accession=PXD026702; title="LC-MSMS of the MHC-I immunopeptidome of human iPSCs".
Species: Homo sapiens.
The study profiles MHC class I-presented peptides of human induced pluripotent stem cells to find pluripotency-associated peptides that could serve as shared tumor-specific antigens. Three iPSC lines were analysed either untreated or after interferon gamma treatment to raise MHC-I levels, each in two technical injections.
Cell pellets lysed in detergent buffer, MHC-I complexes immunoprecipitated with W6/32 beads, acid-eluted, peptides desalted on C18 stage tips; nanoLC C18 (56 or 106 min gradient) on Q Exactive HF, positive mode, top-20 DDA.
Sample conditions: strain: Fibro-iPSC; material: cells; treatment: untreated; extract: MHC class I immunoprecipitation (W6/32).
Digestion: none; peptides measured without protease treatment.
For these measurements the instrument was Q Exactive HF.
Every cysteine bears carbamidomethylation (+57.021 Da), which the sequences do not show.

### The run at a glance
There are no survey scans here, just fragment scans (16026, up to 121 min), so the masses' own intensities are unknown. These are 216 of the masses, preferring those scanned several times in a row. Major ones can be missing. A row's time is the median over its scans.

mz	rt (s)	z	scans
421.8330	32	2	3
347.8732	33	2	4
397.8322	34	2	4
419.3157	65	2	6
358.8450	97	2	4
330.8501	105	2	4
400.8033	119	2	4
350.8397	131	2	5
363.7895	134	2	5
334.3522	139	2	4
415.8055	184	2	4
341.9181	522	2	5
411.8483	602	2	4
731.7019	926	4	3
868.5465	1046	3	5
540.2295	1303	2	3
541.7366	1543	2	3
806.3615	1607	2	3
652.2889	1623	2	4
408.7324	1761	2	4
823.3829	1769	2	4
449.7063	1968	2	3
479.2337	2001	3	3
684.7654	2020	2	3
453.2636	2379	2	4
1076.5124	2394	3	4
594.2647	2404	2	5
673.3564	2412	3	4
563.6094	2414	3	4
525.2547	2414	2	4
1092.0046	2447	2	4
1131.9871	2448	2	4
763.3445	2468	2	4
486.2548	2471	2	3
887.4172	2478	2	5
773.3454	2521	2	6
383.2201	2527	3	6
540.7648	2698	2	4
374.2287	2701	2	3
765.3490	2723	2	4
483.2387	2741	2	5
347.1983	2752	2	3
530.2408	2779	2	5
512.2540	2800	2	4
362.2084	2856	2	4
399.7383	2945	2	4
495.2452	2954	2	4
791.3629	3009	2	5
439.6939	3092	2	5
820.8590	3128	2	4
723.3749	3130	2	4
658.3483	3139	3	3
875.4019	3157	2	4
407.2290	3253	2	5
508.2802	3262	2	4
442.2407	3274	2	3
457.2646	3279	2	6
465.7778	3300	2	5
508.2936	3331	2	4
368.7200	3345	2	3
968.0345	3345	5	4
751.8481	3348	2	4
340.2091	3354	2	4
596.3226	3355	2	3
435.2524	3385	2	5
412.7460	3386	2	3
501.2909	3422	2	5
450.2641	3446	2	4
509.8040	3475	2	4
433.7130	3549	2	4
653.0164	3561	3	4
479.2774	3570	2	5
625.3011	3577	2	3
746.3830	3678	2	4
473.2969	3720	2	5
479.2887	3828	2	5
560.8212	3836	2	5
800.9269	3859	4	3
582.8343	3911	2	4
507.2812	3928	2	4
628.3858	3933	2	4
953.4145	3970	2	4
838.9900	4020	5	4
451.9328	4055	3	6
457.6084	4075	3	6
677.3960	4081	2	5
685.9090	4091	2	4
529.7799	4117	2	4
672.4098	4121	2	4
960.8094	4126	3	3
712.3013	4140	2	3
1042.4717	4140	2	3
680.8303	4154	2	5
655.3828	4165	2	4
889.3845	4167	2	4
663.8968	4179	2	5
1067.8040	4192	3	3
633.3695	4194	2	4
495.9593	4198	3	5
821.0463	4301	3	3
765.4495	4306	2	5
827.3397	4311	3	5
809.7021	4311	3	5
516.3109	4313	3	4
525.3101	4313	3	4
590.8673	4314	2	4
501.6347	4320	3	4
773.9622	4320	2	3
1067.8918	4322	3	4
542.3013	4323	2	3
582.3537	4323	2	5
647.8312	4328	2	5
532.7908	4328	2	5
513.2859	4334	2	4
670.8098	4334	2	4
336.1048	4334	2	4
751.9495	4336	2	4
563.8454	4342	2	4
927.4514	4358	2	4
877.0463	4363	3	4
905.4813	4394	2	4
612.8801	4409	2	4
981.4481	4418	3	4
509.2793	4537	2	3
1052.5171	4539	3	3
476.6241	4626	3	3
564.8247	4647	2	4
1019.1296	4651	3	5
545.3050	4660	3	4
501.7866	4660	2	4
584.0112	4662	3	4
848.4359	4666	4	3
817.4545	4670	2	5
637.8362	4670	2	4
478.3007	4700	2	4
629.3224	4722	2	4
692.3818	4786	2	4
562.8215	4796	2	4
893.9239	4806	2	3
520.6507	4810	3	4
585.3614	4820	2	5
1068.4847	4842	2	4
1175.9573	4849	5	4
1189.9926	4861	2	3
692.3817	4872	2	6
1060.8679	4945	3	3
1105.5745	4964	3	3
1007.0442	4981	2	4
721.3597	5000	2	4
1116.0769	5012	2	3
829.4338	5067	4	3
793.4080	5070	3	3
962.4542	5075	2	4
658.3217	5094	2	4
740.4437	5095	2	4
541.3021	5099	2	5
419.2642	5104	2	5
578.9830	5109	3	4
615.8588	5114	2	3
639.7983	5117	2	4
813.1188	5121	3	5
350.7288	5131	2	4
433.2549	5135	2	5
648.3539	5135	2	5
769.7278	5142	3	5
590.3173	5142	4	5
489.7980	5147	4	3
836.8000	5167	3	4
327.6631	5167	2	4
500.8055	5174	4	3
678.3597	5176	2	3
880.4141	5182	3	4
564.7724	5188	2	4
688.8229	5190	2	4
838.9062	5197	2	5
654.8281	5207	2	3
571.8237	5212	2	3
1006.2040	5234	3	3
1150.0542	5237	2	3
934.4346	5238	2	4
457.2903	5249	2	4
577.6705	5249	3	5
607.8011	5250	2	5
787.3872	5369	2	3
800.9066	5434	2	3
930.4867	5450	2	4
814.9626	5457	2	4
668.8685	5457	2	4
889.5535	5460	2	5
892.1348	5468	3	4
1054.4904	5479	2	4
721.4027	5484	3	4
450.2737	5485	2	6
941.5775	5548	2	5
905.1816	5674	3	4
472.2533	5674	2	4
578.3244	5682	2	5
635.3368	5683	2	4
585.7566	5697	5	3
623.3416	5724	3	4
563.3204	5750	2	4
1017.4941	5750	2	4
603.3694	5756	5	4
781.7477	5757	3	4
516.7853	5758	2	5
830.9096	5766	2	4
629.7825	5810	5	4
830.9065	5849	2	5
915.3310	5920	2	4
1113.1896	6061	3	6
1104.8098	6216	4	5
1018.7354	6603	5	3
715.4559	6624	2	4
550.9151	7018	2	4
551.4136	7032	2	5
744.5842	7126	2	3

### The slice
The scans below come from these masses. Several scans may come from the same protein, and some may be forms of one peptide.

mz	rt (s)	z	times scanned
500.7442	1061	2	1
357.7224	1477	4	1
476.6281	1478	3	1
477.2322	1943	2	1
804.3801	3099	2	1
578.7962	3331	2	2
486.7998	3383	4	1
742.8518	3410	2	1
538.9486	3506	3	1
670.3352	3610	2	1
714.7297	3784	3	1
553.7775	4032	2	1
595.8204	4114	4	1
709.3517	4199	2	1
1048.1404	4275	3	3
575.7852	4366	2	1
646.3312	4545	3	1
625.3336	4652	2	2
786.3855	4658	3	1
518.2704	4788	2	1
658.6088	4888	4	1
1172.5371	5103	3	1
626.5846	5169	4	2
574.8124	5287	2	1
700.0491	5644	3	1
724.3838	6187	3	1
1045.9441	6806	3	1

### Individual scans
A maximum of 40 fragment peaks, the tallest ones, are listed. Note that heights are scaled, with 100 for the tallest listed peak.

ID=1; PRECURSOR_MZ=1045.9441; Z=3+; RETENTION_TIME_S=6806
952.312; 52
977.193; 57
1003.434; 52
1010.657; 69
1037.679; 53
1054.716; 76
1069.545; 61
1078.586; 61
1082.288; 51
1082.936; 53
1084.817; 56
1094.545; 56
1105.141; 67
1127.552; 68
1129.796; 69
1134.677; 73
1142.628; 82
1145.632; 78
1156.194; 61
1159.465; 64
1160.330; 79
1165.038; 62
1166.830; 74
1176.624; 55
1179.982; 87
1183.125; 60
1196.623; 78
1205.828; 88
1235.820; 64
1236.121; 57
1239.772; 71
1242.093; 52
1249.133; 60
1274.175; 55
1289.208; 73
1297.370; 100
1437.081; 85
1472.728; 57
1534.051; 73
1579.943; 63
Peptide candidates: unidentified

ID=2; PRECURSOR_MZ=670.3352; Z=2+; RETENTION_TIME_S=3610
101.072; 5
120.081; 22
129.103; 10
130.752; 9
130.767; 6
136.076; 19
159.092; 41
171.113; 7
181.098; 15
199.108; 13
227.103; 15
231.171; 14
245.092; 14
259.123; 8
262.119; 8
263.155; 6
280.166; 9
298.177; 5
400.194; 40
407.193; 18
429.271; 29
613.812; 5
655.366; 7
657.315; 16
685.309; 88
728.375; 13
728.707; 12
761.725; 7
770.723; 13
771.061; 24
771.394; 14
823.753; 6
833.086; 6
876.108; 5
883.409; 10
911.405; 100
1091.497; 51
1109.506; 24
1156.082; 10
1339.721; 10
Peptide candidates: {"RGADPGMPEPTVL": "90%"}
Ion assignments:
internal PT-CO 171.113
internal PT-H2O 181.098
internal PT 199.108
internal PE 227.103
y(2) 231.171
internal PTV-H2O 280.166
internal PTV 298.177
b(4) 400.194
y(4) 429.271
y(6) 655.366
a(7) 657.315
b(7) 685.309
a(9) 883.409
b(9) 911.405
b(11)-H2O 1091.497
b(11) 1109.506

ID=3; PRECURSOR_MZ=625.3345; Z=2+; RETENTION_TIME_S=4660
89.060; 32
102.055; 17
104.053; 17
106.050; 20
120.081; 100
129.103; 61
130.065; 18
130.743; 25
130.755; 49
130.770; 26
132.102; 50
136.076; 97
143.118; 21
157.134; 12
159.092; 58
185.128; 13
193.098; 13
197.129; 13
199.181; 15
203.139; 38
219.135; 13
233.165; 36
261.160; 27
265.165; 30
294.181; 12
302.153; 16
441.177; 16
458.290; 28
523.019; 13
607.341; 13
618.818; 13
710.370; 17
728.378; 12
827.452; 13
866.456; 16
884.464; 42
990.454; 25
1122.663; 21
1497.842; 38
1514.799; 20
Peptide candidates: {"VAMLGAGAGVGYAL": "90%"}
Ion assignments:
immonium M 104.053
y(1) 132.102
immonium Y 136.076
a(2) 143.118
y(2)-H2O 185.128
y(2) 203.139
b(3) 302.153
b(9)-H2O 710.370
b(9) 728.378
b(10) 827.452
b(11)-H2O 866.456
b(11) 884.464

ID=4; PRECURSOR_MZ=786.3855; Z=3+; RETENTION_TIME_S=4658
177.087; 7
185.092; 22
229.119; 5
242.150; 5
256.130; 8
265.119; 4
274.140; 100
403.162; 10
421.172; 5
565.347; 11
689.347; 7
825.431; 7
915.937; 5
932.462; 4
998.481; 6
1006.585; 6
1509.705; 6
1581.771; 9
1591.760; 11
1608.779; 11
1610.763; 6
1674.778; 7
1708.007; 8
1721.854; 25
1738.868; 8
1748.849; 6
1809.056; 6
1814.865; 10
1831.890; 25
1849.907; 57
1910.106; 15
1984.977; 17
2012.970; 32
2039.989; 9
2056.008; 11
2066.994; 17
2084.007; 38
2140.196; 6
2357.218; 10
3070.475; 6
Peptide candidates: {"EYQAKENDFDRLVLQYAPSA": "90%"}
Ion assignments:
y(2) 177.087
internal PS 185.092
internal LQ 242.150
y(3)-H2O 256.130
a(2) 265.119
y(3) 274.140
b(3)-H2O 403.162
b(3) 421.172
b(16)-NH3 2+ 998.481
b(12) 1509.705
b(13)-NH3 1591.760
b(13) 1608.779
b(14) 1721.854
b(15)-H2O 1831.890
b(15) 1849.907
a(16) 1984.977
b(16) 2012.970
a(17) 2056.008
b(17)-NH3 2066.994
b(17) 2084.007

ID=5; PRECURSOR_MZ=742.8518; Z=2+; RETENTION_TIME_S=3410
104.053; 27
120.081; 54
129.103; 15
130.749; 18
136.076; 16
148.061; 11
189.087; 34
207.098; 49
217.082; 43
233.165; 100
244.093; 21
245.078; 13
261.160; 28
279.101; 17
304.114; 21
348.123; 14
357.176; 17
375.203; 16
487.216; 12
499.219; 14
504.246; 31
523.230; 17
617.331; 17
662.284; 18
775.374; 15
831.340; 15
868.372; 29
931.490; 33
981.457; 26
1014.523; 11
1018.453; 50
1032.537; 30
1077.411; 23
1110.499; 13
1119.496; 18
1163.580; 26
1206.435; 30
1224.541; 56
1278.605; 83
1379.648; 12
Peptide candidates: {"LFNELKGETMDTS": "99%"}
Ion assignments:
immonium M 104.053
immonium F 120.081
y(2)-H2O 189.087
y(2) 207.098
internal DT 217.082
a(2) 233.165
internal NE 244.093
b(2) 261.160
y(3)-H2O 304.114
internal TMD 348.123
internal NEL 357.176
b(3) 375.203
b(4)-NH3 487.216
b(4) 504.246
b(5) 617.331
y(8) 868.372
b(8) 931.490
y(9) 981.457
b(9)-H2O 1014.523
b(9) 1032.537
y(10) 1110.499
b(10) 1163.580
y(11) 1224.541
b(11) 1278.605
b(12) 1379.648

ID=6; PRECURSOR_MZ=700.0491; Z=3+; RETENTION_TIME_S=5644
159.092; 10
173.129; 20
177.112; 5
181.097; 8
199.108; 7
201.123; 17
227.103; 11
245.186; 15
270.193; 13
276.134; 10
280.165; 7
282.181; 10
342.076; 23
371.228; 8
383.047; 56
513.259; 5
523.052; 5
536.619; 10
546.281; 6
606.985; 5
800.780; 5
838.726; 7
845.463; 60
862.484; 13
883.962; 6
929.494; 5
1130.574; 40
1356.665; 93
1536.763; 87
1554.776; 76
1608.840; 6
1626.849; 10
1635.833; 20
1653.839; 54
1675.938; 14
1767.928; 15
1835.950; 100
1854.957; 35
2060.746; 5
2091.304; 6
Peptide candidates: {"LGFKRGADPGMPEPTVLSLL": "90%"}
Ion assignments:
internal TV-CO 173.129
internal PT-H2O 181.097
internal PT 199.108
internal TV 201.123
internal PE 227.103
y(2) 245.186
b(8) 845.463
b(17) 2+ 883.962
b(11) 1130.574
b(13) 1356.665
b(15)-H2O 1536.763
b(15) 1554.776
b(16)-H2O 1635.833
b(16) 1653.839
b(18)-H2O 1835.950

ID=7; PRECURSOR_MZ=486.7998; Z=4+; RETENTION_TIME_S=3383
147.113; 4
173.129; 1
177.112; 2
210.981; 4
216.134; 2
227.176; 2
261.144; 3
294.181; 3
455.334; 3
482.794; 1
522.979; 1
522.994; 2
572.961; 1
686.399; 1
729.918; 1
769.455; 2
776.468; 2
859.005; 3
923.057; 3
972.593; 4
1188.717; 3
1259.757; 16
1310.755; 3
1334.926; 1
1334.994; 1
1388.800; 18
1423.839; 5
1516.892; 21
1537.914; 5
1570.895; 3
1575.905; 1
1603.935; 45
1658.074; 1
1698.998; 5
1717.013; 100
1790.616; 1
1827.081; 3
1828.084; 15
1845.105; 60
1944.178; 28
Peptide candidates: {"VKLSKEAKQRLQQLFK": "99%"}
Ion assignments:
y(1) 147.113
internal SK 216.134
y(2) 294.181
b(13) 2+ 769.455
y(6) 776.468
y(14) 2+ 859.005
y(15) 2+ 923.057
precursor 2+ 972.593
y(9) 1188.717
y(10) 1259.757
y(11) 1388.800
y(12) 1516.892
b(13) 1537.914
y(13) 1603.935
y(14)-H2O 1698.998
y(14) 1717.013
y(15)-H2O 1827.081
y(15)-NH3 1828.084
y(15) 1845.105
precursor 1944.178

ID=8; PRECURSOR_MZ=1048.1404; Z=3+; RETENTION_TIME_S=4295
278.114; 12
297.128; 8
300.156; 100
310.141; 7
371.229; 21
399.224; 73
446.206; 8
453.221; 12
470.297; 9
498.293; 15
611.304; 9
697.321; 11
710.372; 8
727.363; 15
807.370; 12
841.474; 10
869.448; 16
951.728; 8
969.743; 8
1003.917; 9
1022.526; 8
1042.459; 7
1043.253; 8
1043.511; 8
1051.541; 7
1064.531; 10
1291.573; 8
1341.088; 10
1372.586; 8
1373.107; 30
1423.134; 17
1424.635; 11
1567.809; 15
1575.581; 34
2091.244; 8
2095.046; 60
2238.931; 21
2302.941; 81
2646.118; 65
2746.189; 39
Peptide candidates: no reliable match

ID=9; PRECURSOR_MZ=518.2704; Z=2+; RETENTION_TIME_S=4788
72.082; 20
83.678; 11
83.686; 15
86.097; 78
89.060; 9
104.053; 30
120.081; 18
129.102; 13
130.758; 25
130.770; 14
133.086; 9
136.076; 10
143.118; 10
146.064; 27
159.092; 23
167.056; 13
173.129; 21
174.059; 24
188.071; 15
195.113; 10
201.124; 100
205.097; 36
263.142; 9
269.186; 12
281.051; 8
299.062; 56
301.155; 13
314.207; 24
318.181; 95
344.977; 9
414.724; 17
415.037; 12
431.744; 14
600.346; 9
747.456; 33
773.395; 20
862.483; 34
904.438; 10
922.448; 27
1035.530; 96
Peptide candidates: {"(+42.01)-MDSLRKML": "98%"}
Ion assignments:
immonium L/I 86.097
immonium M 104.053
a(1) 146.064
b(1) 174.059
y(2) 263.142
y(7) 2+ 431.744
y(6) 747.456
b(6) 773.395
y(7) 862.483
b(7) 904.438
precursor 1035.530

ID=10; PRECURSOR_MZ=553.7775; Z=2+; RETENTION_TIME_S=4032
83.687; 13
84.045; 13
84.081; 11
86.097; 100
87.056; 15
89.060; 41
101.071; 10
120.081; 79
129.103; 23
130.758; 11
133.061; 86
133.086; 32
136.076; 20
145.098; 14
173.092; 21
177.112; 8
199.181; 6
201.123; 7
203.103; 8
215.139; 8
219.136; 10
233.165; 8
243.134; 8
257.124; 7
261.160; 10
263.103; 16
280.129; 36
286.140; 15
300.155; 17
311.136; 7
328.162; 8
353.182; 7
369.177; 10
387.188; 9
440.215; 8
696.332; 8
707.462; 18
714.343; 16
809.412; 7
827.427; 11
Peptide candidates: {"DGLTAQQLFN": "99%"}
Ion assignments:
immonium Q-NH3 84.045
immonium L/I 86.097
immonium N 87.056
immonium Q 101.071
immonium F 120.081
y(1) 133.061
internal TA-CO 145.098
internal TA 173.092
internal LT 215.139
internal LF-CO 233.165
internal QQ 257.124
internal LF 261.160
y(2)-NH3 263.103
y(2) 280.129
b(3) 286.140
internal AQQ 328.162
b(4)-H2O 369.177
b(4) 387.188
b(5)-H2O 440.215
b(7)-H2O 696.332
b(7) 714.343
b(8)-H2O 809.412
b(8) 827.427

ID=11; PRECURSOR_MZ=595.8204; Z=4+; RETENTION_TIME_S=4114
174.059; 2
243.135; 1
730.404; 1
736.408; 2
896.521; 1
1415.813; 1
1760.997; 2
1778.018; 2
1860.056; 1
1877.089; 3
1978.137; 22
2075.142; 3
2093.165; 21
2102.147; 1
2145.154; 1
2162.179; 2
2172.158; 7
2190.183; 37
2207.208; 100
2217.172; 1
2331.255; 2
Peptide candidates: {"(+42.01)-MNDTVTIRTRKFMTNRLLQ": "90%"}
Ion assignments:
b(1) 174.059
y(2)-NH3 243.135
y(18) 3+ 736.408
y(14)-NH3 1760.997
y(14) 1778.018
y(15)-NH3 1860.056
y(15) 1877.089
y(16) 1978.137
y(17)-H2O 2075.142
y(17) 2093.165
y(18)-NH3 2190.183
y(18) 2207.208
b(18)-NH3 2217.172

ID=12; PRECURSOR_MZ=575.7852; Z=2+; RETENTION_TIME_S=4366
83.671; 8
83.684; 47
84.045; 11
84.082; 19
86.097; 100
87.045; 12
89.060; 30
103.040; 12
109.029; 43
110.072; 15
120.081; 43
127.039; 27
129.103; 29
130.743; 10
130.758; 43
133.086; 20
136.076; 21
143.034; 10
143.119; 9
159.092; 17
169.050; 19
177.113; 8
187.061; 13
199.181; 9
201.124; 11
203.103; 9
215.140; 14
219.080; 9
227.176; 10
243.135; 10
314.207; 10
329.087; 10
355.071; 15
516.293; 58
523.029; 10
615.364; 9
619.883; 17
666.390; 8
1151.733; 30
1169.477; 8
Peptide candidates: unidentified

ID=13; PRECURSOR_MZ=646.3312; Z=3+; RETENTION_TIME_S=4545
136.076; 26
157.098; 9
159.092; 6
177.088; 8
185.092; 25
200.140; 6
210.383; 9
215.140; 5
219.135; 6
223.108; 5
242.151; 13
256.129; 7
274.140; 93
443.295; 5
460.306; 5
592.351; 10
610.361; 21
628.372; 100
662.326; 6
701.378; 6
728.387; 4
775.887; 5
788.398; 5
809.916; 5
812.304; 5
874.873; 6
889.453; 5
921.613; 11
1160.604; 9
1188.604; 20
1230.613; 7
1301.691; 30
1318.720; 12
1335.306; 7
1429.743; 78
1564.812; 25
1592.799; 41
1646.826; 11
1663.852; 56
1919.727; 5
Relative to scan 4, this peptide measures about 420.16 Da lighter. Shared peaks include that scan's y(2) and y(3). Shifted by that mass: that scan's b(13) to 1188.604 (b(10) here), b(14) to 1301.691 (b(11) here), b(15) to 1429.743 (b(12) here), b(16) to 1592.799 (b(13) here), b(17) to 1663.852 (b(14) here).
Peptide candidates: {"AKENDFDRLVLQYAPSA": "90%"}
Ion assignments:
immonium Y 136.076
internal PS-CO 157.098
y(2) 177.088
internal PS 185.092
b(2) 200.140
internal LQ 242.151
y(3)-H2O 256.129
y(3) 274.140
b(13)-NH3 2+ 788.398
a(10) 1160.604
b(10) 1188.604
b(11) 1301.691
b(12) 1429.743
a(13) 1564.812
b(13) 1592.799
b(14)-NH3 1646.826
b(14) 1663.852

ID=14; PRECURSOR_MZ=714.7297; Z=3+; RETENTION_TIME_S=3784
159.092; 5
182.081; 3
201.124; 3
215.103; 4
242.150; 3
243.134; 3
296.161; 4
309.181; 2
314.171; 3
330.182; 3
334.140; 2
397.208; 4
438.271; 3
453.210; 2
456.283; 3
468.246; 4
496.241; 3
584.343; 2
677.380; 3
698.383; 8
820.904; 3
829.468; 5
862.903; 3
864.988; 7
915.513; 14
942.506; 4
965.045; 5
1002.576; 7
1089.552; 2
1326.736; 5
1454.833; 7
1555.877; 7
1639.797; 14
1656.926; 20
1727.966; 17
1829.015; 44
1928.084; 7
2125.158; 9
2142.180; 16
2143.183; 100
Peptide candidates: {"(+42.01)-ATVTATTKVPEIRDVTRIE": "99%"}
Ion assignments:
b(2) 215.103
y(2)-H2O 243.134
b(3)-H2O 296.161
y(5) 2+ 309.181
b(3) 314.171
b(4)-H2O 397.208
b(5)-H2O 468.246
b(9) 915.513
y(11) 1326.736
y(12) 1454.833
y(13) 1555.877
y(14) 1656.926
y(15) 1727.966
y(16) 1829.015
y(17) 1928.084
precursor 2142.180

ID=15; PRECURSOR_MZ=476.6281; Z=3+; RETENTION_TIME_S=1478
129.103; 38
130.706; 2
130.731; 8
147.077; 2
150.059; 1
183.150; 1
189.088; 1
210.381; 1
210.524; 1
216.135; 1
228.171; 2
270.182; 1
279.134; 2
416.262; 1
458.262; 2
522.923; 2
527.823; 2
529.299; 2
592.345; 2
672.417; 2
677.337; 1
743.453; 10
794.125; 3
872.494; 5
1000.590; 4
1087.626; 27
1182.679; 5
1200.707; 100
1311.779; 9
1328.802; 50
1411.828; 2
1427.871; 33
Relative to scan 7, this peptide measures about 516.31 Da lighter. Moved by the same mass: that scan's y(9) to 672.417 (y(5) here), y(10) to 743.453 (y(6) here), y(11) to 872.494 (y(7) here), y(12) to 1000.590 (y(8) here), y(13) to 1087.626 (y(9) here).
Peptide candidates: {"VKLSKEAKQRLQ": "99%"}
Ion assignments:
y(1) 147.077
internal SK 216.135
b(2) 228.171
b(5)-NH3 2+ 270.182
y(3) 416.262
internal LSKE 458.262
y(10)-NH3 2+ 592.345
y(5) 672.417
y(6) 743.453
y(7) 872.494
y(8) 1000.590
y(9) 1087.626
y(10) 1200.707
y(11)-NH3 1311.779
y(11) 1328.802
precursor 1427.871

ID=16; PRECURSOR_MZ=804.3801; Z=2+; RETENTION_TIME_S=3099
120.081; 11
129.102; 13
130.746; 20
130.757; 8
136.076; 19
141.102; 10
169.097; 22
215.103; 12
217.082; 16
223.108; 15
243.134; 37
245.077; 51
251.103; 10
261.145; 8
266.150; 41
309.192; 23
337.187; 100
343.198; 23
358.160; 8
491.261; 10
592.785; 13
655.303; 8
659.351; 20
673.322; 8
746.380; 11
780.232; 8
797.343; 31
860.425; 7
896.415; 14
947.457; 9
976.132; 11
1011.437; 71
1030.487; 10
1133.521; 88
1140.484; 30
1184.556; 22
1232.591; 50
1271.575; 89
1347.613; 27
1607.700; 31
Peptide candidates: {"APPAPGPASGGSGEVDEL": "99%"}
Ion assignments:
a(2) 141.102
b(2) 169.097
internal VD 215.103
internal DE-CO 217.082
y(2)-H2O 243.134
internal DE 245.077
y(2) 261.145
b(3) 266.150
a(4) 309.192
b(4) 337.187
y(3)-H2O 358.160
b(6) 491.261
b(8) 659.351
b(9) 746.380
b(11) 860.425
b(12) 947.457
b(14) 1133.521
b(15) 1232.591
y(14) 1271.575
b(16) 1347.613

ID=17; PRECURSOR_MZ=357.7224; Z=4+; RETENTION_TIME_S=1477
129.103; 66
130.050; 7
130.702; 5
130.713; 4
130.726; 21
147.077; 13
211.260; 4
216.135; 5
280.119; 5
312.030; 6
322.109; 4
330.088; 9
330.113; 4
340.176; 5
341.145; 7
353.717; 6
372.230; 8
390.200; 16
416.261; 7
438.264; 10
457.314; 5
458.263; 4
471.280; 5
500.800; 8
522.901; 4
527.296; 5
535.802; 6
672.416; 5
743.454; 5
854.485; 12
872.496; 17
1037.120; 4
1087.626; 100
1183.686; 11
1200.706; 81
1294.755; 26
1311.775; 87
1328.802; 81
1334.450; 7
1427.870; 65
The same neutral mass as scan 15, at another charge and at about the same time. The peaks in common include scan 15's y(1), y(3), y(5), y(6), y(7), y(9), y(10) and y(11).
Peptide candidates: {"VKLSKEAKQRLQ": "99%"}
Ion assignments:
y(1)-NH3 130.050
y(1) 147.077
internal SK 216.135
y(6) 2+ 372.230
y(3) 416.261
internal KLSK 457.314
internal LSKE 458.263
y(8) 2+ 500.800
y(4)-NH3 527.296
y(9)-NH3 2+ 535.802
y(5) 672.416
y(6) 743.454
y(7)-H2O 854.485
y(7) 872.496
y(9) 1087.626
y(10)-NH3 1183.686
y(10) 1200.706
y(11)-NH3 1311.775
y(11) 1328.802
precursor 1427.870

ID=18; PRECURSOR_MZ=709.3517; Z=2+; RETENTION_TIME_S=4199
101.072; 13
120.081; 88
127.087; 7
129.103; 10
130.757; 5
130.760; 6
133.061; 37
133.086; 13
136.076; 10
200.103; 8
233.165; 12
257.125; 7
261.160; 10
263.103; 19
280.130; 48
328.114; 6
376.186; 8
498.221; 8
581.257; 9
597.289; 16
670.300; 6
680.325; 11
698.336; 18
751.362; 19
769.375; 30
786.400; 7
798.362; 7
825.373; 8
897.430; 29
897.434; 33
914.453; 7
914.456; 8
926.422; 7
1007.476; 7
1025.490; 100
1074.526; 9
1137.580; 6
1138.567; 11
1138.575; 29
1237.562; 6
Compared with scan 10, the neutral mass is about 311.15 Da heavier. Recurring here: scan 10's y(1) and y(2). Shifted by that mass: scan 10's b(3) to 597.289 (b(6) here), b(4) to 698.336 (b(7) here), b(7) to 1025.490 (b(10) here), b(8) to 1138.575 (b(11) here).
Peptide candidates: {"VPDDGLTAQQLFN": "99%"}
Ion assignments:
immonium Q 101.072
immonium F 120.081
y(1) 133.061
internal AQ 200.103
internal LF-CO 233.165
internal QQ 257.125
internal LF 261.160
y(2)-NH3 263.103
y(2) 280.130
internal PDD 328.114
y(3)-NH3 376.186
internal PDDGL 498.221
b(6) 597.289
b(7)-H2O 680.325
b(7) 698.336
b(8)-H2O 751.362
b(8) 769.375
b(9) 897.430
b(10)-H2O 1007.476
b(10) 1025.490
b(11) 1138.575

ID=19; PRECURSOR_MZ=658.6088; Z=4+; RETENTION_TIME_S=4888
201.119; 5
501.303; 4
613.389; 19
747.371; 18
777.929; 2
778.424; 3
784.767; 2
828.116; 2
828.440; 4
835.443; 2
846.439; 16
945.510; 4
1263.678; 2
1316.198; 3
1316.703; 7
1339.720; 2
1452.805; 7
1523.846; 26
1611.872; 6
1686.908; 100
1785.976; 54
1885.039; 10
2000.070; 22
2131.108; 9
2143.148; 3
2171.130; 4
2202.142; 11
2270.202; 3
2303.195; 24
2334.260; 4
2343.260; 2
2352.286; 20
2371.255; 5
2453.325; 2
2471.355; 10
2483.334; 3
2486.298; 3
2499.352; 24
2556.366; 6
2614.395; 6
Peptide candidates: {"KTVTAMDVVYALKRQGRTLYGFGG": "99%"}
Ion assignments:
b(5) 501.303
b(7) 747.371
b(21) 3+ 784.767
y(15)-NH3 2+ 835.443
b(8) 846.439
b(9) 945.510
y(12) 1339.720
y(13) 1452.805
y(14) 1523.846
y(15) 1686.908
y(16) 1785.976
y(17) 1885.039
y(18) 2000.070
y(19) 2131.108
y(20) 2202.142
y(21) 2303.195
b(21)-H2O 2334.260
b(21) 2352.286
a(22) 2471.355
y(23)-NH3 2486.298
b(22) 2499.352
b(23) 2556.366

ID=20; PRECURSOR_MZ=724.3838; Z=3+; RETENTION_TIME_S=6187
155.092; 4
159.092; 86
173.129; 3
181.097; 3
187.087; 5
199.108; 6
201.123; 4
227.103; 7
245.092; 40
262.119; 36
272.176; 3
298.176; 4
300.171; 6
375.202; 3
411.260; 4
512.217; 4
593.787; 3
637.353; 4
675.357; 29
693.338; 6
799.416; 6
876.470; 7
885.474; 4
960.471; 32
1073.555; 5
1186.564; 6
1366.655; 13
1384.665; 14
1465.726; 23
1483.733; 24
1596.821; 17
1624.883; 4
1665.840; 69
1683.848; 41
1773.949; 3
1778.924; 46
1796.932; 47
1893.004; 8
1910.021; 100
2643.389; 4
Peptide candidates: {"FKRGADPGMPEPTVLSLLWG": "90%"}
Ion assignments:
immonium W 159.092
internal TV-CO 173.129
internal PT-H2O 181.097
internal PT 199.108
internal TV 201.123
internal PE 227.103
y(2) 262.119
internal LW-CO 272.176
internal PTV 298.176
internal LW 300.171
y(3) 375.202
internal PTVL 411.260
internal PGMPE 512.217
b(11) 2+ 593.787
internal PEPTVL 637.353
b(6) 675.357
b(9) 960.471
b(11) 1186.564
b(13)-H2O 1366.655
b(13) 1384.665
b(14)-H2O 1465.726
b(14) 1483.733
b(15) 1596.821
b(16)-H2O 1665.840
b(16) 1683.848
b(17)-H2O 1778.924
b(17) 1796.932
b(18)-NH3 1893.004
b(18) 1910.021

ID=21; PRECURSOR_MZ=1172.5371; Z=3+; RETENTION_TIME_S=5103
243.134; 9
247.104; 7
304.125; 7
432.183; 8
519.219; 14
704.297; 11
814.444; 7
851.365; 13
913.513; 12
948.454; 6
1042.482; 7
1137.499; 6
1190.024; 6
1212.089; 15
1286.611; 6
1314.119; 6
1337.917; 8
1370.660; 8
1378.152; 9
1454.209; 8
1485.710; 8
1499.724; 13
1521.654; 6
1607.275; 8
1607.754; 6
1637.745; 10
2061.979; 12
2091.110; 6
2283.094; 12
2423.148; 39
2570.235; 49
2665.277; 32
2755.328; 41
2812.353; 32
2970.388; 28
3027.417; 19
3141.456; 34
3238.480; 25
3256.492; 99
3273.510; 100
Peptide candidates: unidentified

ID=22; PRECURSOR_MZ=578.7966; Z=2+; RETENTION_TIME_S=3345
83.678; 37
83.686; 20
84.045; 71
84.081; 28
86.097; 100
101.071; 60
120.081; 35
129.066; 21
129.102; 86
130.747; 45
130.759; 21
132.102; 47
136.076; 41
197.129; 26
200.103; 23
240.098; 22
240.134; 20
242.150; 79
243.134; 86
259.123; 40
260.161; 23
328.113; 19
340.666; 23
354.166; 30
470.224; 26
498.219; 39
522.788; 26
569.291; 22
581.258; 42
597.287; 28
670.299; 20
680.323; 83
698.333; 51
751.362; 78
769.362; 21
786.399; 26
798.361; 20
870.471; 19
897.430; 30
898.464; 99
Relative to scan 18, the neutral mass is about 261.11 Da lighter. The peaks in common include that scan's b(6), b(7), b(8) and b(9).
Peptide candidates: {"VPDDGLTAQQL": "99%"}
Ion assignments:
immonium Q-NH3 84.045
immonium L/I 86.097
immonium Q 101.071
y(1) 132.102
b(2) 197.129
y(2)-H2O 242.150
y(2)-NH3 243.134
y(2) 260.161
internal PDD 328.113
internal PDDGL 498.219
a(6) 569.291
b(6) 597.287
b(7)-H2O 680.323
b(7) 698.333
b(8)-H2O 751.362
b(8) 769.362
b(9) 897.430

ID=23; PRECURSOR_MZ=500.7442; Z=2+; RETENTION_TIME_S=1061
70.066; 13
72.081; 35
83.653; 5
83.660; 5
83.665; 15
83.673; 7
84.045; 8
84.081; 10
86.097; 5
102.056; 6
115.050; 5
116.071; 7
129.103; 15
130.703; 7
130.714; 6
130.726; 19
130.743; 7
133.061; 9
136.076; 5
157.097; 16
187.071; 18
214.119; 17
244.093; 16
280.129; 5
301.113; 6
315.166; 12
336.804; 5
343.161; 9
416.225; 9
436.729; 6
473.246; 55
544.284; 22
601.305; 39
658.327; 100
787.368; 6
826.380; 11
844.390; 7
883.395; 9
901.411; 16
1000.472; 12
Peptide candidates: {"VGGEGGAGGRSP": "99%"}
Ion assignments:
immonium P 70.066
immonium V 72.081
immonium E-H2O 84.045
immonium E 102.056
internal GG 115.050
y(1) 116.071
a(2) 129.103
b(2) 157.097
internal GE 187.071
b(3) 214.119
internal GGE 244.093
internal GGEG 301.113
a(4) 315.166
b(4) 343.161
y(4) 416.225
y(5) 473.246
y(6) 544.284
y(7) 601.305
y(8) 658.327
y(9) 787.368
y(10)-H2O 826.380
y(10) 844.390
y(11)-H2O 883.395
y(11) 901.411

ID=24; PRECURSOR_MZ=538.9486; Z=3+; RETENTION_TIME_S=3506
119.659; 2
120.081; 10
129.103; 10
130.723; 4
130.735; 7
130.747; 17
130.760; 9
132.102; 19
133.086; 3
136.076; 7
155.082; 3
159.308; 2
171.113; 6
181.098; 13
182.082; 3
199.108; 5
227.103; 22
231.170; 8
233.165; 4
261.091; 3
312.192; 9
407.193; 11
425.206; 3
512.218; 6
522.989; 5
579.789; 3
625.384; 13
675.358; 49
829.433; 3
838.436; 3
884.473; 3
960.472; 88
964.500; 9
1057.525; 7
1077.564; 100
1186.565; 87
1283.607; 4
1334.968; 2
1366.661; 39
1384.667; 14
Compared with scan 2, the neutral mass is about 275.17 Da heavier. Recurring here: that scan's y(2). Shifted by that mass: scan 2's b(4) to 675.358 (b(6) here), b(7) to 960.472 (b(9) here), b(9) to 1186.565 (b(11) here), b(11) to 1384.667 (b(13) here).
Peptide candidates: {"FKRGADPGMPEPTVL": "99%"}
Ion assignments:
immonium F 120.081
y(1) 132.102
internal PG 155.082
internal PT-CO 171.113
internal PT-H2O 181.098
internal PT 199.108
internal PE 227.103
y(2) 231.170
internal PEPT 425.206
internal PGMPE 512.218
b(6) 675.358
b(8) 829.433
b(9) 960.472
b(10) 1057.525
b(11) 1186.565
b(13)-H2O 1366.661
b(13) 1384.667

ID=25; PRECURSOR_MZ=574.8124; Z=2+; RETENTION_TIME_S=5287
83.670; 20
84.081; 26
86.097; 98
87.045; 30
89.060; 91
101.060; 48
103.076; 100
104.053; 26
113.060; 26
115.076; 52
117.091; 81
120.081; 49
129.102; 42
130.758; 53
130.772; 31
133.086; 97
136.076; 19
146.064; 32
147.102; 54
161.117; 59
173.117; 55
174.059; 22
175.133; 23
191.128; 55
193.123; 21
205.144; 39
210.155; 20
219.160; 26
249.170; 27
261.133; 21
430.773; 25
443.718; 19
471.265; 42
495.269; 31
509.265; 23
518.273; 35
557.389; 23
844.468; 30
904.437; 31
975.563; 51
Compared with scan 9, this peptide measures about 113.08 Da heavier. Recurring here: scan 9's b(1) and b(7). Moved by the same mass: scan 9's y(7) to 975.563 (y(8) here).
Peptide candidates: {"(+42.01)-MDSLRKMLI": "99%"}
Ion assignments:
immonium K-NH3 84.081
immonium L/I 86.097
immonium M 104.053
a(1) 146.064
b(1) 174.059
y(7) 2+ 430.773
b(7)-H2O 2+ 443.718
b(8) 2+ 509.265
b(7) 904.437
y(8) 975.563

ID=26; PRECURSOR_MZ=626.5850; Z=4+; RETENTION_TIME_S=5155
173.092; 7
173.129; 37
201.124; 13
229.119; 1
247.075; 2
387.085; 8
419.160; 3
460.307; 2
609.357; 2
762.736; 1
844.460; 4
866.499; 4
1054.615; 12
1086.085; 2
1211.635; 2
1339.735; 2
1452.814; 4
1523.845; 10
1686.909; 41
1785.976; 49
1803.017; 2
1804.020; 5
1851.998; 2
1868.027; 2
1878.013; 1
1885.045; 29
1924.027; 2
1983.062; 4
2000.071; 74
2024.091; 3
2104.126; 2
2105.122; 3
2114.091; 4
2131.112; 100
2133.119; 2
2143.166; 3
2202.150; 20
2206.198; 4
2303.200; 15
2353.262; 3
Relative to scan 19, this peptide measures about 128.10 Da lighter. Shared peaks include scan 19's y(14), y(15), y(16), y(17), y(18), y(19), y(20) and y(21).
Peptide candidates: {"TVTAMDVVYALKRQGRTLYGFGG": "99%"}
Ion assignments:
internal TA 173.092
a(2) 173.129
b(2) 201.124
internal MD 247.075
internal TAMD 419.160
y(11) 1211.635
y(12) 1339.735
y(13) 1452.814
y(14) 1523.845
y(15) 1686.909
y(16) 1785.976
y(17)-NH3 1868.027
y(17) 1885.045
y(18)-NH3 1983.062
y(18) 2000.071
y(19)-NH3 2114.091
y(19) 2131.112
y(20) 2202.150
b(20)-H2O 2206.198
y(21) 2303.200
b(21)-H2O 2353.262

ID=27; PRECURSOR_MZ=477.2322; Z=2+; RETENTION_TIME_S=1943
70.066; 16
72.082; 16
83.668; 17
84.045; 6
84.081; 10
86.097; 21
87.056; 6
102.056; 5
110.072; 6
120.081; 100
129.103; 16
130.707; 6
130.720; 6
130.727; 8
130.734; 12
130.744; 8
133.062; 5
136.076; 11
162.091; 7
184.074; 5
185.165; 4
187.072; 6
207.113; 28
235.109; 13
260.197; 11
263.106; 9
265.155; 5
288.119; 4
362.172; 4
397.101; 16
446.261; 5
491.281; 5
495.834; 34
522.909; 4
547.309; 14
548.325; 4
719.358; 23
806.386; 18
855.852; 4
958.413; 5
Peptide candidates: {"FSGDTGEIK": "99%"}
Ion assignments:
immonium E-H2O 84.045
immonium K-NH3 84.081
immonium L/I 86.097
immonium E 102.056
immonium F 120.081
y(1)-H2O 129.103
internal GE 187.072
a(2) 207.113
b(2) 235.109
y(2) 260.197
y(5)-H2O 2+ 265.155
internal TGE 288.119
y(4) 446.261
y(5) 547.309
y(7) 719.358
y(8) 806.386

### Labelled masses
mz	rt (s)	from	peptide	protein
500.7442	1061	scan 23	VGGEGGAGGRSP	UQCC3
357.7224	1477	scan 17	VKLSKEAKQRLQ	TOMM7
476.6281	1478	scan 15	VKLSKEAKQRLQ	TOMM7
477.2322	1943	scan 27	FSGDTGEIK	RUVBL2
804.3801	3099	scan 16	APPAPGPASGGSGEVDEL	COPE
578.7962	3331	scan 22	VPDDGLTAQQL	IMPDH2
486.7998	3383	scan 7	VKLSKEAKQRLQQLFK	TOMM7
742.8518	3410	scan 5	LFNELKGETMDTS	RUVBL2
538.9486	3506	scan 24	FKRGADPGMPEPTVL	TOMM7
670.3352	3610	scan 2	RGADPGMPEPTVL	TOMM7
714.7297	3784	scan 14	(+42.01)-ATVTATTKVPEIRDVTRIE	RUVBL2
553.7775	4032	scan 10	DGLTAQQLFN	IMPDH2
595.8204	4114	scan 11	(+42.01)-MNDTVTIRTRKFMTNRLLQ	RPS24
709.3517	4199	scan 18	VPDDGLTAQQLFN	IMPDH2
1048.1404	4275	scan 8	unlabelled	-
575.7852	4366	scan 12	unlabelled	-
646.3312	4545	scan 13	AKENDFDRLVLQYAPSA	COPE
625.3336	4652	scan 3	VAMLGAGAGVGYAL	UQCC3
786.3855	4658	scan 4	EYQAKENDFDRLVLQYAPSA	COPE
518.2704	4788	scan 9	(+42.01)-MDSLRKML	UQCC3
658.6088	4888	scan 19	KTVTAMDVVYALKRQGRTLYGFGG	H4C1
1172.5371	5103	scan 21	unlabelled	-
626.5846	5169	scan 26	TVTAMDVVYALKRQGRTLYGFGG	H4C1
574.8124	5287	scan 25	(+42.01)-MDSLRKMLI	UQCC3
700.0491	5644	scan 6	LGFKRGADPGMPEPTVLSLL	TOMM7
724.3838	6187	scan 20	FKRGADPGMPEPTVLSLLWG	TOMM7
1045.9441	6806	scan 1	unlabelled	-

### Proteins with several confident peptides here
- Scans 2, 6, 7, 15, 17, 20 and 24: 6 peptides of Mitochondrial import receptor subunit TOM7 homolog (TOMM7, Q9P0U1). These scans cover residues 2-17 and 34-55 of its 55 residues.
- Scans 3, 9, 23 and 25: 4 peptides of Ubiquinol-cytochrome-c reductase complex assembly factor 3 (UQCC3, Q6UW78). These scans cover residues 1-9, 11-24 and 82-93 of its 93 residues.
- Scans 4, 13 and 16: 3 peptides of Coatomer subunit epsilon (COPE, O14579). These scans cover residues 2-19 and 289-308 of its 308 residues.
- Scans 5, 14 and 27: 3 peptides of RuvB-like 2 (RUVBL2, Q9Y230). These scans cover residues 2-20, 261-269 and 451-463 of its 463 residues.
- Scans 10, 18 and 22: 3 peptides of Inosine-5'-monophosphate dehydrogenase 2 (IMPDH2, P12268). These scans cover residues 13-25 of its 514 residues.
- Scans 19 and 26: 2 peptides of Histone H4 (H4C1, P62805). These scans cover residues 80-103 of its 103 residues.